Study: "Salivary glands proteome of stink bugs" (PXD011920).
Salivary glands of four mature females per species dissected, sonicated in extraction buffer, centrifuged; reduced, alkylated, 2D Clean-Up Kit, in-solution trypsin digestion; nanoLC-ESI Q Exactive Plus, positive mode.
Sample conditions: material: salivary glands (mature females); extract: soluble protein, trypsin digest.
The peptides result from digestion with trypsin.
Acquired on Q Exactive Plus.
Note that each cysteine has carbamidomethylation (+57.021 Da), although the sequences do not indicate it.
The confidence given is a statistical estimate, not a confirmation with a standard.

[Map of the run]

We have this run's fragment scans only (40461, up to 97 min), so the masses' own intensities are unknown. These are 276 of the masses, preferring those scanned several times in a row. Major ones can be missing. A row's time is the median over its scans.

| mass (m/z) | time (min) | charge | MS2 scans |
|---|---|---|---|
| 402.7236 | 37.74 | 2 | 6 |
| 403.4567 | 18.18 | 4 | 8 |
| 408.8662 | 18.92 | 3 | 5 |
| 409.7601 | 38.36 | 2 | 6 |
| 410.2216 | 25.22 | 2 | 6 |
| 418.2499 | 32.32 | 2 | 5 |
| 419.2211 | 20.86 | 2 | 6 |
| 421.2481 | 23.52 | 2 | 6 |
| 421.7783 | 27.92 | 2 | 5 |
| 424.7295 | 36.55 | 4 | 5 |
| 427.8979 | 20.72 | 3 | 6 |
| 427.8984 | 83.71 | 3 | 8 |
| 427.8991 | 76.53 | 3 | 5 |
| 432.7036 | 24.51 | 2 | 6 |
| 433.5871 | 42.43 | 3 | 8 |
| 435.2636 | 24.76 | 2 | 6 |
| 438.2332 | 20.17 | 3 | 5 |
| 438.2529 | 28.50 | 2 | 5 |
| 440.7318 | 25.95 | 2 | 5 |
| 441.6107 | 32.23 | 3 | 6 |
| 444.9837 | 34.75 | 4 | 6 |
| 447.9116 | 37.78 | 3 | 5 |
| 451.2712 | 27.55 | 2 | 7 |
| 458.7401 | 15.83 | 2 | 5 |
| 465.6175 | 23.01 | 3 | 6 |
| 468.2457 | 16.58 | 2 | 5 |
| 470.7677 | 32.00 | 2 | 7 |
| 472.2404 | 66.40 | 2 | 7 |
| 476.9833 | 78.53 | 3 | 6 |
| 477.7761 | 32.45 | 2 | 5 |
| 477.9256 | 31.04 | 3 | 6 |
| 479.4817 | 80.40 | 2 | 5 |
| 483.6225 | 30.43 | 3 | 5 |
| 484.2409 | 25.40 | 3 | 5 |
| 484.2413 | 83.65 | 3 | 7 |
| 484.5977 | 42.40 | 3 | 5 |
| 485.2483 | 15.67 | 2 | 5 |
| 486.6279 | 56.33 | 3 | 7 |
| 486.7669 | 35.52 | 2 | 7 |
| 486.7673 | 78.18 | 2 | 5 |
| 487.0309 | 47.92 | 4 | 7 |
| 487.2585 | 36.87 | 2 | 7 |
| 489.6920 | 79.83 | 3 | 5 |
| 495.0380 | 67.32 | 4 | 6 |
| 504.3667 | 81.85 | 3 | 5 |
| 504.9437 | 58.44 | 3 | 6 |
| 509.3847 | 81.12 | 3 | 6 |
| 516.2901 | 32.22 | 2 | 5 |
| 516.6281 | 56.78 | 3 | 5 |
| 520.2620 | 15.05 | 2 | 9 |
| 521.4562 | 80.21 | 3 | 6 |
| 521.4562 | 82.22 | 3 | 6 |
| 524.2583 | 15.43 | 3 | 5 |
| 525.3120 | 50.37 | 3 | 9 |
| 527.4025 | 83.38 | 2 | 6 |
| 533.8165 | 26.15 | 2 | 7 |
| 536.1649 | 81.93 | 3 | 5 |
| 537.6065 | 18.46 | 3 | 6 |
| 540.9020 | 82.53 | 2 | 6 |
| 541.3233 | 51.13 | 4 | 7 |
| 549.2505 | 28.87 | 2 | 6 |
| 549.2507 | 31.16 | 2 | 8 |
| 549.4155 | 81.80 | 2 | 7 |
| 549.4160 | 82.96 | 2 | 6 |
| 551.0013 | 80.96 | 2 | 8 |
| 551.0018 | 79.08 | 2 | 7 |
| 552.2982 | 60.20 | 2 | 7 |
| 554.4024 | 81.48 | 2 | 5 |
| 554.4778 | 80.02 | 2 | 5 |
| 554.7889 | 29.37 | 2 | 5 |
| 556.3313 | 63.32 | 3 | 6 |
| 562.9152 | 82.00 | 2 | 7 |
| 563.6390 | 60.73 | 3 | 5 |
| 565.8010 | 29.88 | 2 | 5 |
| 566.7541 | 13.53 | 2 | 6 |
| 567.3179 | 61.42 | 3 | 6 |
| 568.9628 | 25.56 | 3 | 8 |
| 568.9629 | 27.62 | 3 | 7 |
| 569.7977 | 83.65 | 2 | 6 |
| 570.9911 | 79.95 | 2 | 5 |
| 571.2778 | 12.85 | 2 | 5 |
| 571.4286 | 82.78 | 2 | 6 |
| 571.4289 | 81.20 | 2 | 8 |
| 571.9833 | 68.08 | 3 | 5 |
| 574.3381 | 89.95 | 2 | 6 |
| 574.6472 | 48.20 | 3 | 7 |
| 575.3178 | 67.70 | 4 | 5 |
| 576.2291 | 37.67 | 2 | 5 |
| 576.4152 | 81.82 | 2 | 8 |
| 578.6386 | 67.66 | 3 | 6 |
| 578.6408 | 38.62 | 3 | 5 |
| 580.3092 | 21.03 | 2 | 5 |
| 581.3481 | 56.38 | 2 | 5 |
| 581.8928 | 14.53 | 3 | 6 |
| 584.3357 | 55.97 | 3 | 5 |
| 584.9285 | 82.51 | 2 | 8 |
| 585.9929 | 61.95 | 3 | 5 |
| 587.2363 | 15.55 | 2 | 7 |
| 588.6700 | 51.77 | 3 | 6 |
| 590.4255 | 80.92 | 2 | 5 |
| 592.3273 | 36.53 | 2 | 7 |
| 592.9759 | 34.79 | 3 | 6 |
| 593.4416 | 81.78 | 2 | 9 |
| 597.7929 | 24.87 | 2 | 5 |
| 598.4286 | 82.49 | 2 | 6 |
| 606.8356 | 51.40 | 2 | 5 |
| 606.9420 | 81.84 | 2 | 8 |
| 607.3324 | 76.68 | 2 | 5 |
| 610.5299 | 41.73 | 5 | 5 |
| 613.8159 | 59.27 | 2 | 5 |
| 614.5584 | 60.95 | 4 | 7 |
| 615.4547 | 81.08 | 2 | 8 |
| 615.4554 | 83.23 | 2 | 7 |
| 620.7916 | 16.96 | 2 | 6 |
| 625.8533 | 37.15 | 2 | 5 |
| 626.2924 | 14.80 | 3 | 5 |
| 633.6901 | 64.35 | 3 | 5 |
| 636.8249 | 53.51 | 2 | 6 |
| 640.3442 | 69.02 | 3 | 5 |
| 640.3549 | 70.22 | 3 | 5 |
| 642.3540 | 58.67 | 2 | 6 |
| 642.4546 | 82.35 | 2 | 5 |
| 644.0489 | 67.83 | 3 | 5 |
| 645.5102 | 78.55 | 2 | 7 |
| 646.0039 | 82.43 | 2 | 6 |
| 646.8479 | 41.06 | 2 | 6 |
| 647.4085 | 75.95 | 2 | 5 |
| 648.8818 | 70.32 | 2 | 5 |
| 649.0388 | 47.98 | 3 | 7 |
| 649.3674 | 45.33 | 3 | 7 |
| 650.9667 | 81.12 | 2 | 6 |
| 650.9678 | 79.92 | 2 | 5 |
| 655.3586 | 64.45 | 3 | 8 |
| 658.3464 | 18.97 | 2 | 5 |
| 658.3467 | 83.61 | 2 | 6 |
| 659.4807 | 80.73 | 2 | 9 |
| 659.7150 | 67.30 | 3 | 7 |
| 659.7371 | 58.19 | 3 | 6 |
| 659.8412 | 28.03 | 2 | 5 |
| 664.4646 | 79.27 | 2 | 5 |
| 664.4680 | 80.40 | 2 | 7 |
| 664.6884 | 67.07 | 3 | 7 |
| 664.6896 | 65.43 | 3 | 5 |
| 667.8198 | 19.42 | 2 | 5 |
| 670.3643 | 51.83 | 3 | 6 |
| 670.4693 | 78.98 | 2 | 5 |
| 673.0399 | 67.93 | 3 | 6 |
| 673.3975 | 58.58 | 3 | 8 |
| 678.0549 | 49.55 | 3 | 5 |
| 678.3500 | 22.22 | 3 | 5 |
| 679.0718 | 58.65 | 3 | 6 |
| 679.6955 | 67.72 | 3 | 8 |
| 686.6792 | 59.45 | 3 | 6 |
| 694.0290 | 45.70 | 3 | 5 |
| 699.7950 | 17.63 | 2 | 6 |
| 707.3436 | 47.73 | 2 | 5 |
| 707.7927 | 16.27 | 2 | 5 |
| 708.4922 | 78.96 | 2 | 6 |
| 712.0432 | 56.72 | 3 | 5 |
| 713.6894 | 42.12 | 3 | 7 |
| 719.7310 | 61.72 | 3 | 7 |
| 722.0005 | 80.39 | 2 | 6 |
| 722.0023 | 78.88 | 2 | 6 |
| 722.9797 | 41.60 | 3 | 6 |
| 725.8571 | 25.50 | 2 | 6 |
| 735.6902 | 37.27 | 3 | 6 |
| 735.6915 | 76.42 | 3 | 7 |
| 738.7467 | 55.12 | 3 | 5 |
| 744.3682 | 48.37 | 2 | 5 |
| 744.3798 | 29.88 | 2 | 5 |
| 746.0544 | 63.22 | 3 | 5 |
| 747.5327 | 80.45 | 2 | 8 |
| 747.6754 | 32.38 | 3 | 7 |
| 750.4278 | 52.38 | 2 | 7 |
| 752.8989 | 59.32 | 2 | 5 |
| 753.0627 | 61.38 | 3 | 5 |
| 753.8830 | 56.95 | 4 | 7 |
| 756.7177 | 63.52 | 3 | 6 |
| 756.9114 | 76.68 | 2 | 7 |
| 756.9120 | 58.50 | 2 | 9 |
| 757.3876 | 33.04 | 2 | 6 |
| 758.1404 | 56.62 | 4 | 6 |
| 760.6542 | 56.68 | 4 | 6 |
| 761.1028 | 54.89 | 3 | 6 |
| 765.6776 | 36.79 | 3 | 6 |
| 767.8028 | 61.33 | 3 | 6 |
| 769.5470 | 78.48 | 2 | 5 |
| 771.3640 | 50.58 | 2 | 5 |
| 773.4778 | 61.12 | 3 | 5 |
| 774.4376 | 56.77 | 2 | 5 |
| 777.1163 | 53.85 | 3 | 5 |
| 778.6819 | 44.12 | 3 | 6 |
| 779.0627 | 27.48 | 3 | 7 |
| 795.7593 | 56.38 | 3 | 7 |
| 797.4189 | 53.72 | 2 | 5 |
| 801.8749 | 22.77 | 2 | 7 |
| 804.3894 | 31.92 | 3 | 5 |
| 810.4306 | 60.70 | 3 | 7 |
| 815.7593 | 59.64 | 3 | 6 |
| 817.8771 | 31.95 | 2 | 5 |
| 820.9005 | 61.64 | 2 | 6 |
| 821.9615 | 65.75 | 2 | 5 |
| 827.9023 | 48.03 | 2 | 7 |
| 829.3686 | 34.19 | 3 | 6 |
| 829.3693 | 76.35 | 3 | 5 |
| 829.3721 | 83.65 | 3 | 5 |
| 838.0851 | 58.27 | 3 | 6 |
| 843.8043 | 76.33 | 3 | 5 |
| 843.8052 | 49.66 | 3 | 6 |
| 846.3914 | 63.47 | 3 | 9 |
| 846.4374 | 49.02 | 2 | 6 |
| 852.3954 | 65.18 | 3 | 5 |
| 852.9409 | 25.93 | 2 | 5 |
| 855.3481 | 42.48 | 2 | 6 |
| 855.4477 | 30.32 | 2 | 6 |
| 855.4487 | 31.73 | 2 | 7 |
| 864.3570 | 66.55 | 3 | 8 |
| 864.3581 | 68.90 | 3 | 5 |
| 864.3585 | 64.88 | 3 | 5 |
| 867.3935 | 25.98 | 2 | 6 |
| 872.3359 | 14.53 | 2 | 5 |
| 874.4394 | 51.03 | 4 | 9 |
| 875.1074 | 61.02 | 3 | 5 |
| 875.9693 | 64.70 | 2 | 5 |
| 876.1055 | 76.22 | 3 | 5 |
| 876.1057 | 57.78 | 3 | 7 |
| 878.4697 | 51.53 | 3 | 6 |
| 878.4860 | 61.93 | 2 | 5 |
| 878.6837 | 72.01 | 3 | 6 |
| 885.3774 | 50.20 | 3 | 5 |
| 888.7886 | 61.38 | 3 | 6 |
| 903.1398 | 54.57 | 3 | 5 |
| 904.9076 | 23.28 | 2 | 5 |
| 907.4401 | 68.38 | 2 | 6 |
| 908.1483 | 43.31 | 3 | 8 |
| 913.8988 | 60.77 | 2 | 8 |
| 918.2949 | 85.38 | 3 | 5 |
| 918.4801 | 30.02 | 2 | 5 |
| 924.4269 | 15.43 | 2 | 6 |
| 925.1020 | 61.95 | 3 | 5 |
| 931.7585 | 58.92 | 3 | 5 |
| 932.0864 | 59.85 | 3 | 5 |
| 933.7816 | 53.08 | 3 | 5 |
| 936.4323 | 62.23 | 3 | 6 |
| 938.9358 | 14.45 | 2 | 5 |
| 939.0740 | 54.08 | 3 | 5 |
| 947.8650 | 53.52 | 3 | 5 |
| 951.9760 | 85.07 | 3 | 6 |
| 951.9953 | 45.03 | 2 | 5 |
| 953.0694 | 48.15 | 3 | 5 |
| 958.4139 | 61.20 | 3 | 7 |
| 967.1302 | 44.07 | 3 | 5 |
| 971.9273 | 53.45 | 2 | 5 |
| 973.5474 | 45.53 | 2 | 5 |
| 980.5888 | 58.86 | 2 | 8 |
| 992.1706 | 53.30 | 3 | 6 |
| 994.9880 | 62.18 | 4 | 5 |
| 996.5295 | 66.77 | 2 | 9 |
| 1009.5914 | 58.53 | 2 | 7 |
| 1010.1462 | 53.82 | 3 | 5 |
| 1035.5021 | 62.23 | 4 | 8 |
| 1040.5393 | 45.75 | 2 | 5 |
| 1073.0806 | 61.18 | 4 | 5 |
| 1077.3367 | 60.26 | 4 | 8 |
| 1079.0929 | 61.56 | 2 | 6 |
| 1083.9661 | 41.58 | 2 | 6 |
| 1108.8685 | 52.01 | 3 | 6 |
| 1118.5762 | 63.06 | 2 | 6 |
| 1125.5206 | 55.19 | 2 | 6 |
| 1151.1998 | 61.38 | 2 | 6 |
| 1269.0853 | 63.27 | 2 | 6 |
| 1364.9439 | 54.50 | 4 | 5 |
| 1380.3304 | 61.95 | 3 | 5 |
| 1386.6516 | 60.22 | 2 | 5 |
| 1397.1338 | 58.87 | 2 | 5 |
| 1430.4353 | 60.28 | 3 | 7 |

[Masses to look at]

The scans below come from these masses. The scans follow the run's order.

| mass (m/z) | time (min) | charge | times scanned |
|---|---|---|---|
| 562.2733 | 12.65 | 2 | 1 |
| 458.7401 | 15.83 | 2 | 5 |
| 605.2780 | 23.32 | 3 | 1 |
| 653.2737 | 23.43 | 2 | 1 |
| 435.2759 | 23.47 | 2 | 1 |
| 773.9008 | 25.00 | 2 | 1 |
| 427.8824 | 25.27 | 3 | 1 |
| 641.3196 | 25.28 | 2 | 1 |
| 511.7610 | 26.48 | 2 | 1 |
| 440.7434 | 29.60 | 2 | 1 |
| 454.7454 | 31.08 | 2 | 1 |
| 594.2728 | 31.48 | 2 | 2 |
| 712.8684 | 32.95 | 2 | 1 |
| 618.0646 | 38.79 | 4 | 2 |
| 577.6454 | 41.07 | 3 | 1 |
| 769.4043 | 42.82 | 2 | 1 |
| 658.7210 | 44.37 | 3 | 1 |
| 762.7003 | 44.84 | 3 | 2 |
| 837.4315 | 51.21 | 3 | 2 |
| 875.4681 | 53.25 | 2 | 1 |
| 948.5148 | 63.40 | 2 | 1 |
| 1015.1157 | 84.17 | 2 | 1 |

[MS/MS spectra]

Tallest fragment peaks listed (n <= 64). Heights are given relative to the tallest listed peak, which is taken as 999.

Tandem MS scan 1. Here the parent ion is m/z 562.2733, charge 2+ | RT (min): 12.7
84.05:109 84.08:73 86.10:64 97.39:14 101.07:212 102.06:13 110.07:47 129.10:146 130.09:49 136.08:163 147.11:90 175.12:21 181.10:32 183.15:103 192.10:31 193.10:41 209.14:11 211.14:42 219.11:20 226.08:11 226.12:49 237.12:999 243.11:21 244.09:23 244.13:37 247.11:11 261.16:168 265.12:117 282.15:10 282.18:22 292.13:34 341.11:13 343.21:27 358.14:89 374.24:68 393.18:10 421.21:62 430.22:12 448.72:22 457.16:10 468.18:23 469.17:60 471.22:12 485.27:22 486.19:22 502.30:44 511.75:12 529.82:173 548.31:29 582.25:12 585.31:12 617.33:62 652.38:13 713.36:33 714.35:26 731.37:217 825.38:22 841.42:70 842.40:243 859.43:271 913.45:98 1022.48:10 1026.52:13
Proposed sequence: TYQNDQINK - secure, 99%
Fragment matches: y1 147.11, y2 261.16, y3 374.24, y4 502.30, y5 617.33, y6 731.37, y7 859.43, y7 2+ 430.22, y8 1022.48, y8 2+ 511.75, b2 265.12, b3 393.18, y1-H2O 129.10, y1-NH3 130.09, y2-NH3 244.13, y4-NH3 485.27, y6-H2O 713.36, y6-NH3 714.35, y7-H2O 841.42, y7-NH3 842.40, y7-H2O 2+ 421.21, b2-H2O 247.11, a2 237.12, QN internal 243.11, DQ internal 244.09, YQ internal 292.13, QND internal 358.14, NDQI internal 471.22, QNDQ internal 486.19, imm(Q-NH3) 84.05, imm(K-NH3) 84.08, imm(L/I) 86.10, imm(Q) 101.07, imm(Y) 136.08

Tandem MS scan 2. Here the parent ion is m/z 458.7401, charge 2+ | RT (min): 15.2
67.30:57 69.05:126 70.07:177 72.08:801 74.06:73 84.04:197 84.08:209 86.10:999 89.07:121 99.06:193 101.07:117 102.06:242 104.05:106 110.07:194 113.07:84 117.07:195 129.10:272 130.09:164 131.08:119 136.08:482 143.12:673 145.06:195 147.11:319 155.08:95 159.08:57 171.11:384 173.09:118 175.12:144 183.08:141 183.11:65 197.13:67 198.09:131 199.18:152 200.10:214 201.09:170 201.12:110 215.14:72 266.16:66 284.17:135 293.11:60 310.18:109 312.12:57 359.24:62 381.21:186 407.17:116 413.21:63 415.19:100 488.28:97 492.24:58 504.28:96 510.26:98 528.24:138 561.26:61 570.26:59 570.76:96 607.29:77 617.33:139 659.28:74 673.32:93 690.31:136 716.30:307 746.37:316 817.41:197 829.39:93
Proposed sequence: VAEEEALR - probable, 90%
Fragment matches: y1 175.12, y3 359.24, y4 488.28, y5 617.33, y6 746.37, y7 817.41, b2 171.11, a2 143.12, imm(V) 72.08, imm(E-H2O) 84.04, imm(L/I) 86.10, imm(E) 102.06

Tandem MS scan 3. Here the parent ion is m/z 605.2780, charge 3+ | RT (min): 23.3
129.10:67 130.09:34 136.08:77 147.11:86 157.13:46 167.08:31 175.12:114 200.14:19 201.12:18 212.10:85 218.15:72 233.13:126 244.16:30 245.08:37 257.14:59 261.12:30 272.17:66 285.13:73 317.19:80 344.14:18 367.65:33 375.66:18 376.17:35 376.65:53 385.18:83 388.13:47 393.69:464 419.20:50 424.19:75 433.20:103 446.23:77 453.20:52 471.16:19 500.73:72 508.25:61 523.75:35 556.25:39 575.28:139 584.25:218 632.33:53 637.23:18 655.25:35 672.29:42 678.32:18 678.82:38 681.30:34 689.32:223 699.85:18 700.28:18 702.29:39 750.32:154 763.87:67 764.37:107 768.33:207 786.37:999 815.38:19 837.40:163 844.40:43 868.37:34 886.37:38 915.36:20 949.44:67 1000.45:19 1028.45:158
Proposed sequence: LSDHMPSPYPNEEAAR - secure, 99%
Fragment matches: y1 175.12, y3 317.19, y4 446.23, y5 575.28, y6 689.32, y7 786.37, y7 2+ 393.69, y8 949.44, y9 2+ 523.75, b2 201.12, b4 453.20, b5 584.25, b6 681.30, b7 768.33, b8 2+ 433.20, b9 1028.45, y6-NH3 672.29, y7-NH3 2+ 385.18, b7-H2O 750.32, b7-H2O 2+ 375.66, b8-H2O 2+ 424.19, a5 556.25, a9 1000.45, PN internal 212.10, PY-CO internal 233.13, PY internal 261.12, SDHM internal 471.16, imm(Y) 136.08

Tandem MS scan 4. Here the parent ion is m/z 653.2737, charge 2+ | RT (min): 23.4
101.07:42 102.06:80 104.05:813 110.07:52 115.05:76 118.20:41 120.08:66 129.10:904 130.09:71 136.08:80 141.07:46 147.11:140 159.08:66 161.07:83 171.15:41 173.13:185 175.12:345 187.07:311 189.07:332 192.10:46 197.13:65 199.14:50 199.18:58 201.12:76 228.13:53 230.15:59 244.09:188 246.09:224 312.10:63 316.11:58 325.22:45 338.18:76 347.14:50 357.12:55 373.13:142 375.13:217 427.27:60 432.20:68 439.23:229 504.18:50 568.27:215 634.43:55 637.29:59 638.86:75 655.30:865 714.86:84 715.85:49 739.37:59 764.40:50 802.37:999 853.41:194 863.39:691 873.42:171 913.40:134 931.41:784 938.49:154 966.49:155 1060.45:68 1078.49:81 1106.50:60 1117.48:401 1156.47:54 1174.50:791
Proposed sequence: MGGEEFSETYR - secure, 99%
Fragment matches: y1 175.12, y2 338.18, y3 439.23, y4 568.27, y5 655.30, y6 802.37, y7 931.41, y8 1060.45, y9 1117.48, y10 1174.50, b2 189.07, b3 246.09, b4 375.13, b5 504.18, y5-H2O 637.29, y7-H2O 913.40, b4-H2O 357.12, a2 161.07, a4 347.14, GG internal 115.05, GE-CO internal 159.08, GE internal 187.07, GGE internal 244.09, GEE internal 316.11, GGEE internal 373.13, imm(E) 102.06, imm(M) 104.05, imm(F) 120.08, imm(Y) 136.08

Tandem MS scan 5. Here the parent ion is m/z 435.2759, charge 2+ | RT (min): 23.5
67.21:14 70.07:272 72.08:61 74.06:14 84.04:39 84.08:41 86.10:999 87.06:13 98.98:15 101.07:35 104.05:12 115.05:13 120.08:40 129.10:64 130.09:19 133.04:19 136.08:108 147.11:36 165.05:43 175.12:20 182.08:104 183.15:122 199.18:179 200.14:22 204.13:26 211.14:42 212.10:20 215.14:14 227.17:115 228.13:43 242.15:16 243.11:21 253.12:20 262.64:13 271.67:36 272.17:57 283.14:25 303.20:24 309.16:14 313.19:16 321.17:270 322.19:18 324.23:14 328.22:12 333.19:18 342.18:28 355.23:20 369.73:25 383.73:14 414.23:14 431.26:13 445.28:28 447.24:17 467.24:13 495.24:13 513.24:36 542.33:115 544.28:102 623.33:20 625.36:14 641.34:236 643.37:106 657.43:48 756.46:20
Proposed sequence: ILTPGQLK - probable, 95%
Fragment matches: y1 147.11, y4 445.28, y5 542.33, y5 2+ 271.67, y6 643.37, y7 756.46, b2 227.17, b3 328.22, y1-H2O 129.10, y1-NH3 130.09, y6-H2O 625.36, y6-H2O 2+ 313.19, y7-H2O 2+ 369.73, a2 199.18, LT internal 215.14, QL internal 242.15, PGQ internal 283.14, imm(P) 70.07, imm(T) 74.06, imm(Q-NH3) 84.04, imm(K-NH3) 84.08, imm(L/I) 86.10, imm(Q) 101.07

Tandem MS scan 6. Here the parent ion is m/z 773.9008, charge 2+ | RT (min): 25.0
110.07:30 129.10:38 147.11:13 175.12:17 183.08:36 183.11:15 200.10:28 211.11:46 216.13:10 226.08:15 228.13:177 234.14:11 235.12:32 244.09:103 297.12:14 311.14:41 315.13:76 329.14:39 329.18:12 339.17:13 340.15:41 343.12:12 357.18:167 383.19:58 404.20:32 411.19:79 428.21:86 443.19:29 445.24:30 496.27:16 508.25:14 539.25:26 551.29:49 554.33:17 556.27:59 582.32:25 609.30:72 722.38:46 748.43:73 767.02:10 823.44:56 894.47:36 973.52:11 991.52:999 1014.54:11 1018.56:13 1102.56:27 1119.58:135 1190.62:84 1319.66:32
Proposed sequence: LNEAQPATITTTMR - secure, 99%
Fragment matches: y1 175.12, y4 508.25, y5 609.30, y6 722.38, y7 823.44, y8 894.47, y9 991.52, y9 2+ 496.27, y10 1119.58, y11 1190.62, y12 1319.66, b2 228.13, b3 357.18, b4 428.21, b5 556.27, y10-NH3 1102.56, y10-H2O 2+ 551.29, b2-NH3 211.11, b3-H2O 339.17, b3-NH3 340.15, b4-NH3 411.19, b5-NH3 539.25, a3 329.18, AQ internal 200.10, NE-H2O internal 226.08, NE internal 244.09, NEA-H2O internal 297.12, EAQ-H2O internal 311.14, NEA internal 315.13, EAQ internal 329.14, NEAQ internal 443.19

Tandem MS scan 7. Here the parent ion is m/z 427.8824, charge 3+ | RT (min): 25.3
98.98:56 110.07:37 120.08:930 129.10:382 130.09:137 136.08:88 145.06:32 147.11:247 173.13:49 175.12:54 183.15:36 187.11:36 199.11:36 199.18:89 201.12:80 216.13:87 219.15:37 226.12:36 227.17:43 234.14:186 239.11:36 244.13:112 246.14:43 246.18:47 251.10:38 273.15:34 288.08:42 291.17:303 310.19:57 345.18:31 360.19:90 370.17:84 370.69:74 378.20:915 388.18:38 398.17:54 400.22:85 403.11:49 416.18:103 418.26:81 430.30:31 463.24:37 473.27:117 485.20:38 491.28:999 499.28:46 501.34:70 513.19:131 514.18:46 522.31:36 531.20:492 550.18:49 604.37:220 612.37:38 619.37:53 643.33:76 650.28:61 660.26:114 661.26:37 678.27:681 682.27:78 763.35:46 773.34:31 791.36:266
Proposed sequence: KDGDDFLLSGSK - secure, 99%
Fragment matches: y1 147.11, y2 234.14, y3 291.17, y4 378.20, y5 491.28, y5 2+ 246.14, y6 604.37, b2 244.13, b4 416.18, b5 531.20, b6 678.27, b7 791.36, y1-H2O 129.10, y1-NH3 130.09, y4-H2O 360.19, y5-H2O 473.27, b2-H2O 226.12, b4-H2O 398.17, b5-H2O 513.19, b6-H2O 660.26, b7-H2O 773.34, a2 216.13, a3 273.15, a4 388.18, a6 650.28, SG internal 145.06, LS-CO internal 173.13, LL-CO internal 199.18, LS internal 201.12, LL internal 227.17, DGD internal 288.08, LSGS internal 345.18, DGDD internal 403.11, imm(F) 120.08

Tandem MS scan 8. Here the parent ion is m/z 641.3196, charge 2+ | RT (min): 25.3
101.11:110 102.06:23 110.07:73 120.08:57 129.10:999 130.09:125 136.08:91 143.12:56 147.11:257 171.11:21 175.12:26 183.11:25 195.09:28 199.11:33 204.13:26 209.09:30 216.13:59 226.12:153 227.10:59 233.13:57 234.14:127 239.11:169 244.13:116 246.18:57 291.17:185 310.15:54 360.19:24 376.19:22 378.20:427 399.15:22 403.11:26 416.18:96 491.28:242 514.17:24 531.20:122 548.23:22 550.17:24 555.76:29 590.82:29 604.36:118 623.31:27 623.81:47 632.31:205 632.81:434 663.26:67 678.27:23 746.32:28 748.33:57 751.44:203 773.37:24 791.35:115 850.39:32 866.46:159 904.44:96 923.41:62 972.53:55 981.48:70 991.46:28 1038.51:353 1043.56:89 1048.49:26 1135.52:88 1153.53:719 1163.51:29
The same neutral mass as scan 7, in a different charge state and at about the same time. The peaks in common include scan 7's b6, b7, y1, y2, y3, y4, y5 and y6.
Proposed sequence: KDGDDFLLSGSK - secure, 99%
Fragment matches: y1 147.11, y2 234.14, y3 291.17, y4 378.20, y5 491.28, y6 604.36, y7 751.44, y8 866.46, y9 981.48, y10 1038.51, y11 1153.53, b2 244.13, b4 416.18, b5 531.20, b6 678.27, b7 791.35, b8 904.44, b9 991.46, b10 1048.49, b11 1135.52, y1-H2O 129.10, y1-NH3 130.09, y4-H2O 360.19, b2-H2O 226.12, b2-NH3 227.10, b4-NH3 399.15, b5-NH3 514.17, a1 101.11, a2 216.13, p-H2O 2+ 632.31, p-NH3 2+ 632.81, DFL internal 376.19, DGDD internal 403.11, imm(F) 120.08

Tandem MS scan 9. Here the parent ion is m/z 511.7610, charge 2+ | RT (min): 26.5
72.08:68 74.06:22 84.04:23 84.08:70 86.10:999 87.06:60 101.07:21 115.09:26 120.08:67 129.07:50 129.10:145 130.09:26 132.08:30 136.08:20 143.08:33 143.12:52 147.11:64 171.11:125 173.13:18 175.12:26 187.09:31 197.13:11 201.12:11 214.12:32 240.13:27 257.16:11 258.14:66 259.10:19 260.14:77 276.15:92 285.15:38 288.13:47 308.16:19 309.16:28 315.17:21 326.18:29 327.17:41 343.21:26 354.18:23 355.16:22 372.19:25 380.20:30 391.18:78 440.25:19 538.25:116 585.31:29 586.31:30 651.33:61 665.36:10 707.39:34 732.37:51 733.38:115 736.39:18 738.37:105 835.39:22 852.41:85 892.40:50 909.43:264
Proposed sequence: IGNSLFDEK - secure, 99%
Fragment matches: y1 147.11, y2 276.15, y3 391.18, y4 538.25, y5 651.33, y6 738.37, y7 852.41, y8 909.43, b2 171.11, b3 285.15, b4 372.19, y1-H2O 129.10, y1-NH3 130.09, y2-H2O 258.14, y7-NH3 835.39, y8-NH3 892.40, b4-H2O 354.18, b4-NH3 355.16, a2 143.12, a3 257.16, SL-CO internal 173.13, SL internal 201.12, GNS internal 259.10, NSL internal 315.17, imm(E-H2O) 84.04, imm(K-NH3) 84.08, imm(L/I) 86.10, imm(N) 87.06, imm(F) 120.08

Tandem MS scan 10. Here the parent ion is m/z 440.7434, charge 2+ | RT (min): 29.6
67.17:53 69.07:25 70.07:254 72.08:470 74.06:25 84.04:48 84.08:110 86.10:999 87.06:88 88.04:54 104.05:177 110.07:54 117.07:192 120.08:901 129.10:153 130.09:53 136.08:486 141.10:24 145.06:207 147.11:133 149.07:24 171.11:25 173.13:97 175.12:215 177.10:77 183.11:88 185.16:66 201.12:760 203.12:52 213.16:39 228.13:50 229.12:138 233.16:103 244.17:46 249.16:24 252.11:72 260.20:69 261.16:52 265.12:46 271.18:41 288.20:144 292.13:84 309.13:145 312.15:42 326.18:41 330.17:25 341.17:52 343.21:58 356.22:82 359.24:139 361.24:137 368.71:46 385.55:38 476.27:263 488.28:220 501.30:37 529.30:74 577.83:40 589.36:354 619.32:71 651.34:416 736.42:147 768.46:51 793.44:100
Proposed sequence: SGFIDTLK - secure, 99%
Fragment matches: y1 147.11, y2 260.20, y3 361.24, y4 476.27, y5 589.36, y6 736.42, y6 2+ 368.71, y7 793.44, b2 145.06, b3 292.13, y1-H2O 129.10, y1-NH3 130.09, a2 117.07, IDT-H2O internal 312.15, IDT internal 330.17, imm(T) 74.06, imm(K-NH3) 84.08, imm(L/I) 86.10, imm(D) 88.04, imm(F) 120.08

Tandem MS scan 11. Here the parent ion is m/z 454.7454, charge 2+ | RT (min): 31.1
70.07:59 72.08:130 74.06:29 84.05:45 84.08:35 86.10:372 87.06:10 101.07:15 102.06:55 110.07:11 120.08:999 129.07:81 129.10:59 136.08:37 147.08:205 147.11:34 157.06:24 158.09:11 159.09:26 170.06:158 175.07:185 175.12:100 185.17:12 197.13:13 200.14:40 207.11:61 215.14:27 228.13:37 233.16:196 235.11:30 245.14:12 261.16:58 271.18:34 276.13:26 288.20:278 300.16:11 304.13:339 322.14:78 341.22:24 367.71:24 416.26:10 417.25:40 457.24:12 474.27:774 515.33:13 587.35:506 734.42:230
Proposed sequence: SSFLGEIR - secure, 99%
Fragment matches: y1 175.12, y2 288.20, y3 417.25, y4 474.27, y5 587.35, y6 734.42, y6 2+ 367.71, b2 175.07, b3 322.14, y1-NH3 158.09, y2-NH3 271.18, y4-NH3 457.24, b2-H2O 157.06, b3-H2O 304.13, a2 147.08, SF-CO internal 207.11, FL-CO internal 233.16, SF internal 235.11, FL internal 261.16, LGE internal 300.16, imm(E-H2O) 84.05, imm(L/I) 86.10, imm(E) 102.06, imm(F) 120.08

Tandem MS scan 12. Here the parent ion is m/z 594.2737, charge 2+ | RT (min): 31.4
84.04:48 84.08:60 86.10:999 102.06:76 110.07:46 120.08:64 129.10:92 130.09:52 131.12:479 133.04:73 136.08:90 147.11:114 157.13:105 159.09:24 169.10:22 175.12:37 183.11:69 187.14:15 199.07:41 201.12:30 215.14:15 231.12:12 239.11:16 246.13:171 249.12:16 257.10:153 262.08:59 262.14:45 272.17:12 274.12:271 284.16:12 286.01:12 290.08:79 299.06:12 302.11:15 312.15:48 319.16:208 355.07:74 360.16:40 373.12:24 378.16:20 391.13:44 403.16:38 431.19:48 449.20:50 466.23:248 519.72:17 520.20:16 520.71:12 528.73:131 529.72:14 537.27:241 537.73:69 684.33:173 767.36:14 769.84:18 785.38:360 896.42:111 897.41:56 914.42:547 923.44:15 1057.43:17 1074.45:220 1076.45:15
Proposed sequence: LCETFAFGDK - secure, 99%
Fragment matches: y1 147.11, y2 262.14, y3 319.16, y4 466.23, y5 537.27, y6 684.33, y7 785.38, y8 914.42, y9 1074.45, y9 2+ 537.73, b2 274.12, b3 403.16, y1-H2O 129.10, y1-NH3 130.09, y4-NH3 449.20, y8-H2O 896.42, y9-NH3 1057.43, y9-H2O 2+ 528.73, a2 246.13, TF internal 249.12, CE-CO internal 262.08, CE internal 290.08, CET-H2O internal 373.12, CET internal 391.13, imm(E-H2O) 84.04, imm(K-NH3) 84.08, imm(L/I) 86.10, imm(E) 102.06, imm(F) 120.08, imm(C(cam)) 133.04

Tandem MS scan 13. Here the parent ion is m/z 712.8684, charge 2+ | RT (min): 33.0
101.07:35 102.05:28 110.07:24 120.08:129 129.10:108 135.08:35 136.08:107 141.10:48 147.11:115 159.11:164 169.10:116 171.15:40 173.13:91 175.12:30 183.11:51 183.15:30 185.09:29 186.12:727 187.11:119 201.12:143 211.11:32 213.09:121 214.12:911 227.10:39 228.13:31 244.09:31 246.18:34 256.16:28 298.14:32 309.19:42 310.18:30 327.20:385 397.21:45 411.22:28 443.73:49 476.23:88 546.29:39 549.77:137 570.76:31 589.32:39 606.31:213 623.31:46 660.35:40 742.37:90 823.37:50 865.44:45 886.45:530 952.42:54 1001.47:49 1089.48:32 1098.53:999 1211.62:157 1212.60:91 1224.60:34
Proposed sequence: NVLPDPEAIEAEK - secure, 98%
Fragment matches: y1 147.11, y4 476.23, y5 589.32, y6 660.35, y8 886.45, y8 2+ 443.73, y9 1001.47, y10 1098.53, y10 2+ 549.77, y11 2+ 606.31, b2 214.12, b3 327.20, y1-H2O 129.10, b3-H2O 309.19, b3-NH3 310.18, a2 186.12, PD-CO internal 185.09, PD internal 213.09, PE internal 227.10, PEA internal 298.14, PEAI internal 411.22, imm(E) 102.05

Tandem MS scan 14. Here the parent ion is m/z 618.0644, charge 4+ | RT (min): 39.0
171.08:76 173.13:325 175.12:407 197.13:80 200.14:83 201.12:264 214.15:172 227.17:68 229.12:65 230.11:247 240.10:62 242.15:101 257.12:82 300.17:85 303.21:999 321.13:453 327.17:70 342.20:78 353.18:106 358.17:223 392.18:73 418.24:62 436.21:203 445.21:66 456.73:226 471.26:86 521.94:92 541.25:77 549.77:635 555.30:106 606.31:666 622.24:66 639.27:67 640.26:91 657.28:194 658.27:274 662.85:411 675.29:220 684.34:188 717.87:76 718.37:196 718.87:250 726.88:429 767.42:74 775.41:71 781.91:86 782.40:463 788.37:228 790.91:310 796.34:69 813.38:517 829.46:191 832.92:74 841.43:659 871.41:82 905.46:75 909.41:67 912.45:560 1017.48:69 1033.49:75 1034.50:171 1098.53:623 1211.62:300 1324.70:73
Proposed sequence: VGSTSENITQQIIWVEEHDKR - secure, 99%
Fragment matches: y1 175.12, y2 303.21, y3 418.24, y4 555.30, y5 684.34, y6 813.38, y7 912.45, y7 2+ 456.73, y8 1098.53, y8 2+ 549.77, y9 1211.62, y9 2+ 606.31, y10 1324.70, y10 2+ 662.85, y11 2+ 726.88, y12 2+ 790.91, y13 2+ 841.43, b7 675.29, b8 788.37, b10 1017.48, y8-NH3 2+ 541.25, y11-H2O 2+ 717.87, y11-NH3 2+ 718.37, y12-H2O 2+ 781.91, y12-NH3 2+ 782.40, y13-NH3 2+ 832.92, b4-H2O 327.17, b7-H2O 657.28, b7-NH3 658.27, b9-H2O 871.41, VE-CO internal 201.12, QI-CO internal 214.15, II internal 227.17, VE internal 229.12, TQ internal 230.11, QI internal 242.15, QQ internal 257.12, IW internal 300.17, TQQ internal 358.17, ITQQ internal 471.26, y11-NH3 2+ M+1 718.87

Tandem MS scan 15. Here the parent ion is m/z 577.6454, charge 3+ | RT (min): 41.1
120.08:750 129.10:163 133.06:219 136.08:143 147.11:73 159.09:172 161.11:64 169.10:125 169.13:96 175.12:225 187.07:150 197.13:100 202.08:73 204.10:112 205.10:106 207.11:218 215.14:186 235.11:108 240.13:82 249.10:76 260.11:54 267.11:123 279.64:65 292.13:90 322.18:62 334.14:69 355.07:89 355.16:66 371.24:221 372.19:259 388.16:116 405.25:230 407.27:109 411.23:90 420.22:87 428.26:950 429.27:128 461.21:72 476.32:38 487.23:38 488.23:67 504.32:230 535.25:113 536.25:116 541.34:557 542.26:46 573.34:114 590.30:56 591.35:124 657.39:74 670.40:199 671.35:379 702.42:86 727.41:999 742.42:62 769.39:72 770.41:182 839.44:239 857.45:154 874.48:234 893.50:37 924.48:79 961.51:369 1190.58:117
Proposed sequence: no confident match

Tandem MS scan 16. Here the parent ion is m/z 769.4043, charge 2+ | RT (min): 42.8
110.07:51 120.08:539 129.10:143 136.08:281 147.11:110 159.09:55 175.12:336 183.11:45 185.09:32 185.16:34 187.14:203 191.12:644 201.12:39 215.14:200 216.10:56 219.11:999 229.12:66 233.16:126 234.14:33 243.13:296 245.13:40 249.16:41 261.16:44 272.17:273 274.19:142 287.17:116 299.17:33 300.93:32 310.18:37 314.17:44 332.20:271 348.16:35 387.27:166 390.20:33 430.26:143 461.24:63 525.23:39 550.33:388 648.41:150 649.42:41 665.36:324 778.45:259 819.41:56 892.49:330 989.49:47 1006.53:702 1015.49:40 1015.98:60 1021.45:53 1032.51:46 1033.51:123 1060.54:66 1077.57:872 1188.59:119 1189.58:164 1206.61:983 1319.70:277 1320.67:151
Proposed sequence: AFIEANNLDYIVR - secure, 99%
Fragment matches: y1 175.12, y2 274.19, y3 387.27, y4 550.33, y5 665.36, y6 778.45, y7 892.49, y8 1006.53, y9 1077.57, y10 1206.61, y11 1319.70, b2 219.11, b3 332.20, b4 461.24, y8-NH3 989.49, y9-NH3 1060.54, y10-H2O 1188.59, y10-NH3 1189.58, a2 191.12, LD-CO internal 201.12, IE-CO internal 215.14, LD internal 229.12, FI-CO internal 233.16, IE internal 243.13, FI internal 261.16, IEA internal 314.17, FIE internal 390.20, imm(F) 120.08, imm(Y) 136.08

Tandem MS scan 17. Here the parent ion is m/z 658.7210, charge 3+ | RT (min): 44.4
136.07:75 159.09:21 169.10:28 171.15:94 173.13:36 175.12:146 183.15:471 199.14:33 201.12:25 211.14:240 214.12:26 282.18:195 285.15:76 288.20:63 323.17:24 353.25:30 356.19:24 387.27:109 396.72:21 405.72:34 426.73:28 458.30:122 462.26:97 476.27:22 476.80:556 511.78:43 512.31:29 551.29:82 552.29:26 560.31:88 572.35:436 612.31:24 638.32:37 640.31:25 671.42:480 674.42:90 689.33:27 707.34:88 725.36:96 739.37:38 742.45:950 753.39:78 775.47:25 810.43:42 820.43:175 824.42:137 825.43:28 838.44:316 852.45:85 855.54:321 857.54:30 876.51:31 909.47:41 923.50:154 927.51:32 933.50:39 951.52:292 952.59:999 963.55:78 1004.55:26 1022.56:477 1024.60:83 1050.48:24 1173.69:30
Proposed sequence: VVSQHSSILAPLAVNAVLR - secure, 99%
Fragment matches: y1 175.12, y2 288.20, y3 387.27, y4 458.30, y5 572.35, y6 671.42, y7 742.45, y8 855.54, y9 952.59, y9 2+ 476.80, y10 2+ 512.31, b2 199.14, b5 551.29, b6 638.32, b7 725.36, b8 838.44, b9 951.52, b9 2+ 476.27, b10 1022.56, b10 2+ 511.78, b11 2+ 560.31, b7-H2O 707.34, b8-H2O 820.43, b10-H2O 1004.55, a2 171.15, AP internal 169.10, SI-CO internal 173.13, PL-CO internal 183.15, SI internal 201.12, PL internal 211.14, VN internal 214.12, LAP internal 282.18, AVN internal 285.15, AVNA internal 356.19

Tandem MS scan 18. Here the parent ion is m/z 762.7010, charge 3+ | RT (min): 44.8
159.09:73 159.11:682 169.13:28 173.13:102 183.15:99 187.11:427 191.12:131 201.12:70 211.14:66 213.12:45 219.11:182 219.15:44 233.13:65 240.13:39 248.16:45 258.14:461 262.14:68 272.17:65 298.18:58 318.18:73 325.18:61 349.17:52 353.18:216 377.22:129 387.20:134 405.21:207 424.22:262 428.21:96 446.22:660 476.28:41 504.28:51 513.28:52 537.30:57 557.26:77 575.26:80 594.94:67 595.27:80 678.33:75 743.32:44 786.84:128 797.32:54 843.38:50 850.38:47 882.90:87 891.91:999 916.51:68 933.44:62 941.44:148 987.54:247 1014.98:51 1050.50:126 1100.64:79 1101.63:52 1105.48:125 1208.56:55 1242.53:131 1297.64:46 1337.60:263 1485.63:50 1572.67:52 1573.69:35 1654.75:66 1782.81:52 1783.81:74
Proposed sequence: SVAFVPISGWHGDNMLEPSDK - secure, 99%
Fragment matches: y2 262.14, y3 349.17, y4 446.22, y5 575.26, y8 933.44, y10 1105.48, y11 1242.53, y13 1485.63, y13 2+ 743.32, y14 1572.67, y14 2+ 786.84, y15 2+ 843.38, y16 1782.81, y16 2+ 891.91, y17 2+ 941.44, y18 2+ 1014.98, y19 2+ 1050.50, b2 187.11, b3 258.14, b4 405.21, b5 504.28, y4-H2O 428.21, y5-H2O 557.26, y16-H2O 2+ 882.90, b3-H2O 240.13, b4-H2O 387.20, a2 159.11, a4 377.22, a5 476.28, IS-CO internal 173.13, PI-CO internal 183.15, AF-CO internal 191.12, IS internal 201.12, PI internal 211.14, AF internal 219.11, PIS internal 298.18, VAF internal 318.18, PISGWH internal 678.33, imm(W) 159.09, y16 M+1 1783.81

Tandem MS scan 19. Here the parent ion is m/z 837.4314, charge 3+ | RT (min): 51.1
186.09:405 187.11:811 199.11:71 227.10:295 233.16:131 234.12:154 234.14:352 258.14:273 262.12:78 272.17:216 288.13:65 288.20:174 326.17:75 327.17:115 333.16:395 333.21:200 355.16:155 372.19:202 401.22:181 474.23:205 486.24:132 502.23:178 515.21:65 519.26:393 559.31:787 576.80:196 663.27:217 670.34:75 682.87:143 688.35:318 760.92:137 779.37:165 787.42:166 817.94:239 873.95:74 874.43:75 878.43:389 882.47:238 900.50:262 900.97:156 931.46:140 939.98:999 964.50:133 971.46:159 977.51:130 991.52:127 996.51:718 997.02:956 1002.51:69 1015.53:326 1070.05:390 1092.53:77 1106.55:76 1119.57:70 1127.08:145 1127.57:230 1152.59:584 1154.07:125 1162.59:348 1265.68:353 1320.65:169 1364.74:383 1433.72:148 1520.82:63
Proposed sequence: unidentified

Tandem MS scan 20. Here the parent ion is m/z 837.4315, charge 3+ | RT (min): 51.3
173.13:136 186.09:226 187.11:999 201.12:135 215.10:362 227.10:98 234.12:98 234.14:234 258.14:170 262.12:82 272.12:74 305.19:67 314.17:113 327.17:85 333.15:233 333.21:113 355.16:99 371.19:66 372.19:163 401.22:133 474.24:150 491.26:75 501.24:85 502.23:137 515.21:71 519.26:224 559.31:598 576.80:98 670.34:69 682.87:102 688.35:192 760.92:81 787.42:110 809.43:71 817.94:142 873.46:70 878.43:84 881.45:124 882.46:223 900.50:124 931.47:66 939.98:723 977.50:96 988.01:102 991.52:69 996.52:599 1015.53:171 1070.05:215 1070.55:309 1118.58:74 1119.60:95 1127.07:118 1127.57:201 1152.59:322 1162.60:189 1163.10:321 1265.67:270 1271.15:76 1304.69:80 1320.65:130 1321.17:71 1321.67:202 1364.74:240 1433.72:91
Proposed sequence: none found

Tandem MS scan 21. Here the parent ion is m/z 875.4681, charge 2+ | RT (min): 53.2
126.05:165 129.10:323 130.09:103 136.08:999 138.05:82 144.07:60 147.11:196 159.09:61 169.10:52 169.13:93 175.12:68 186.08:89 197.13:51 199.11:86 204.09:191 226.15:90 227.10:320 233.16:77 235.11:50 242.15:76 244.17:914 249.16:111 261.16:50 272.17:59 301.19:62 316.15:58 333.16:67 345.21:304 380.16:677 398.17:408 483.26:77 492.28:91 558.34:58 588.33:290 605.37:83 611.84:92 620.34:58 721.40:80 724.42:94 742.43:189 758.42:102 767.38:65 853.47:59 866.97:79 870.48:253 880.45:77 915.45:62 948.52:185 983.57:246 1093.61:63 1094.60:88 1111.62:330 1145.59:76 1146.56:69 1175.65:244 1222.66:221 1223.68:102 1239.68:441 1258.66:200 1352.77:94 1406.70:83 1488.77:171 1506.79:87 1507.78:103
Proposed sequence: no confident match

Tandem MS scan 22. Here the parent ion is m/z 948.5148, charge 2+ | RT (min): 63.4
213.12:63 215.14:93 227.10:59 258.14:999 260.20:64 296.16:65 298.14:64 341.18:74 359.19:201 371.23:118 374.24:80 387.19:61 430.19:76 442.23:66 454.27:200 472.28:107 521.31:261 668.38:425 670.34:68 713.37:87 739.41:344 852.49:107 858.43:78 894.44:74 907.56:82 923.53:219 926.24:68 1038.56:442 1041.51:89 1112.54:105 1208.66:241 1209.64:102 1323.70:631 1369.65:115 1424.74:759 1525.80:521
Proposed sequence: SGILTTN(deam)GIDALAFFNLK - probable, 90%
Fragment matches: y2 260.20, y3 374.24, y4 521.31, y5 668.38, y6 739.41, y7 852.49, y8 923.53, y9 1038.56, y11 1208.66, y12 1323.70, y13 1424.74, y14 1525.80, b3 258.14, b4 371.23, b5 472.28, b5-H2O 454.27, b7-H2O 670.34, LT internal 215.14

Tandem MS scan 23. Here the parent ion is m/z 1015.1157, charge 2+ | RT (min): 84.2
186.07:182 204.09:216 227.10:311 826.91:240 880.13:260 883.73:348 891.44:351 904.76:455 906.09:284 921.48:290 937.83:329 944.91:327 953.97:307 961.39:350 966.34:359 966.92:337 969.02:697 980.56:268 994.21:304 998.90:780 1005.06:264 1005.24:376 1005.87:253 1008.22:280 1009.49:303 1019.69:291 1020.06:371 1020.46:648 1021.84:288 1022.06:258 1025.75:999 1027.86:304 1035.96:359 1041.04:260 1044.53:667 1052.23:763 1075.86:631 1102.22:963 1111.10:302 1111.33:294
Proposed sequence: none found

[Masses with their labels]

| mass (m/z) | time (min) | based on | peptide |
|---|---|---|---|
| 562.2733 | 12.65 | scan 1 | TYQNDQINK |
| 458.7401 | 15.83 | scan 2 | VAEEEALR |
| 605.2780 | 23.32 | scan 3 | LSDHMPSPYPNEEAAR |
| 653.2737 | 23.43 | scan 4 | MGGEEFSETYR |
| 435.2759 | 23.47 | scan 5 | ILTPGQLK |
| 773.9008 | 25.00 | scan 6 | LNEAQPATITTTMR |
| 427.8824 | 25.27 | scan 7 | KDGDDFLLSGSK |
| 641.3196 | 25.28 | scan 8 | KDGDDFLLSGSK |
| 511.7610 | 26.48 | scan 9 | IGNSLFDEK |
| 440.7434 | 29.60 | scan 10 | SGFIDTLK |
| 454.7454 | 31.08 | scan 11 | SSFLGEIR |
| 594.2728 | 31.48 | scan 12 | LCETFAFGDK |
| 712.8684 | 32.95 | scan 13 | NVLPDPEAIEAEK |
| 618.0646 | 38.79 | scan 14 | VGSTSENITQQIIWVEEHDKR |
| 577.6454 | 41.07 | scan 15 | unknown |
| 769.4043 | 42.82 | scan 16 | AFIEANNLDYIVR |
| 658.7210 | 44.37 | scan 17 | VVSQHSSILAPLAVNAVLR |
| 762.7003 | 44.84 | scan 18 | SVAFVPISGWHGDNMLEPSDK |
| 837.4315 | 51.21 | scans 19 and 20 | unknown |
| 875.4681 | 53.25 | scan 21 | unknown |
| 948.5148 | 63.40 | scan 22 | SGILTTN(deam)GIDALAFFNLK |
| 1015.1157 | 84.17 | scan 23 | unknown |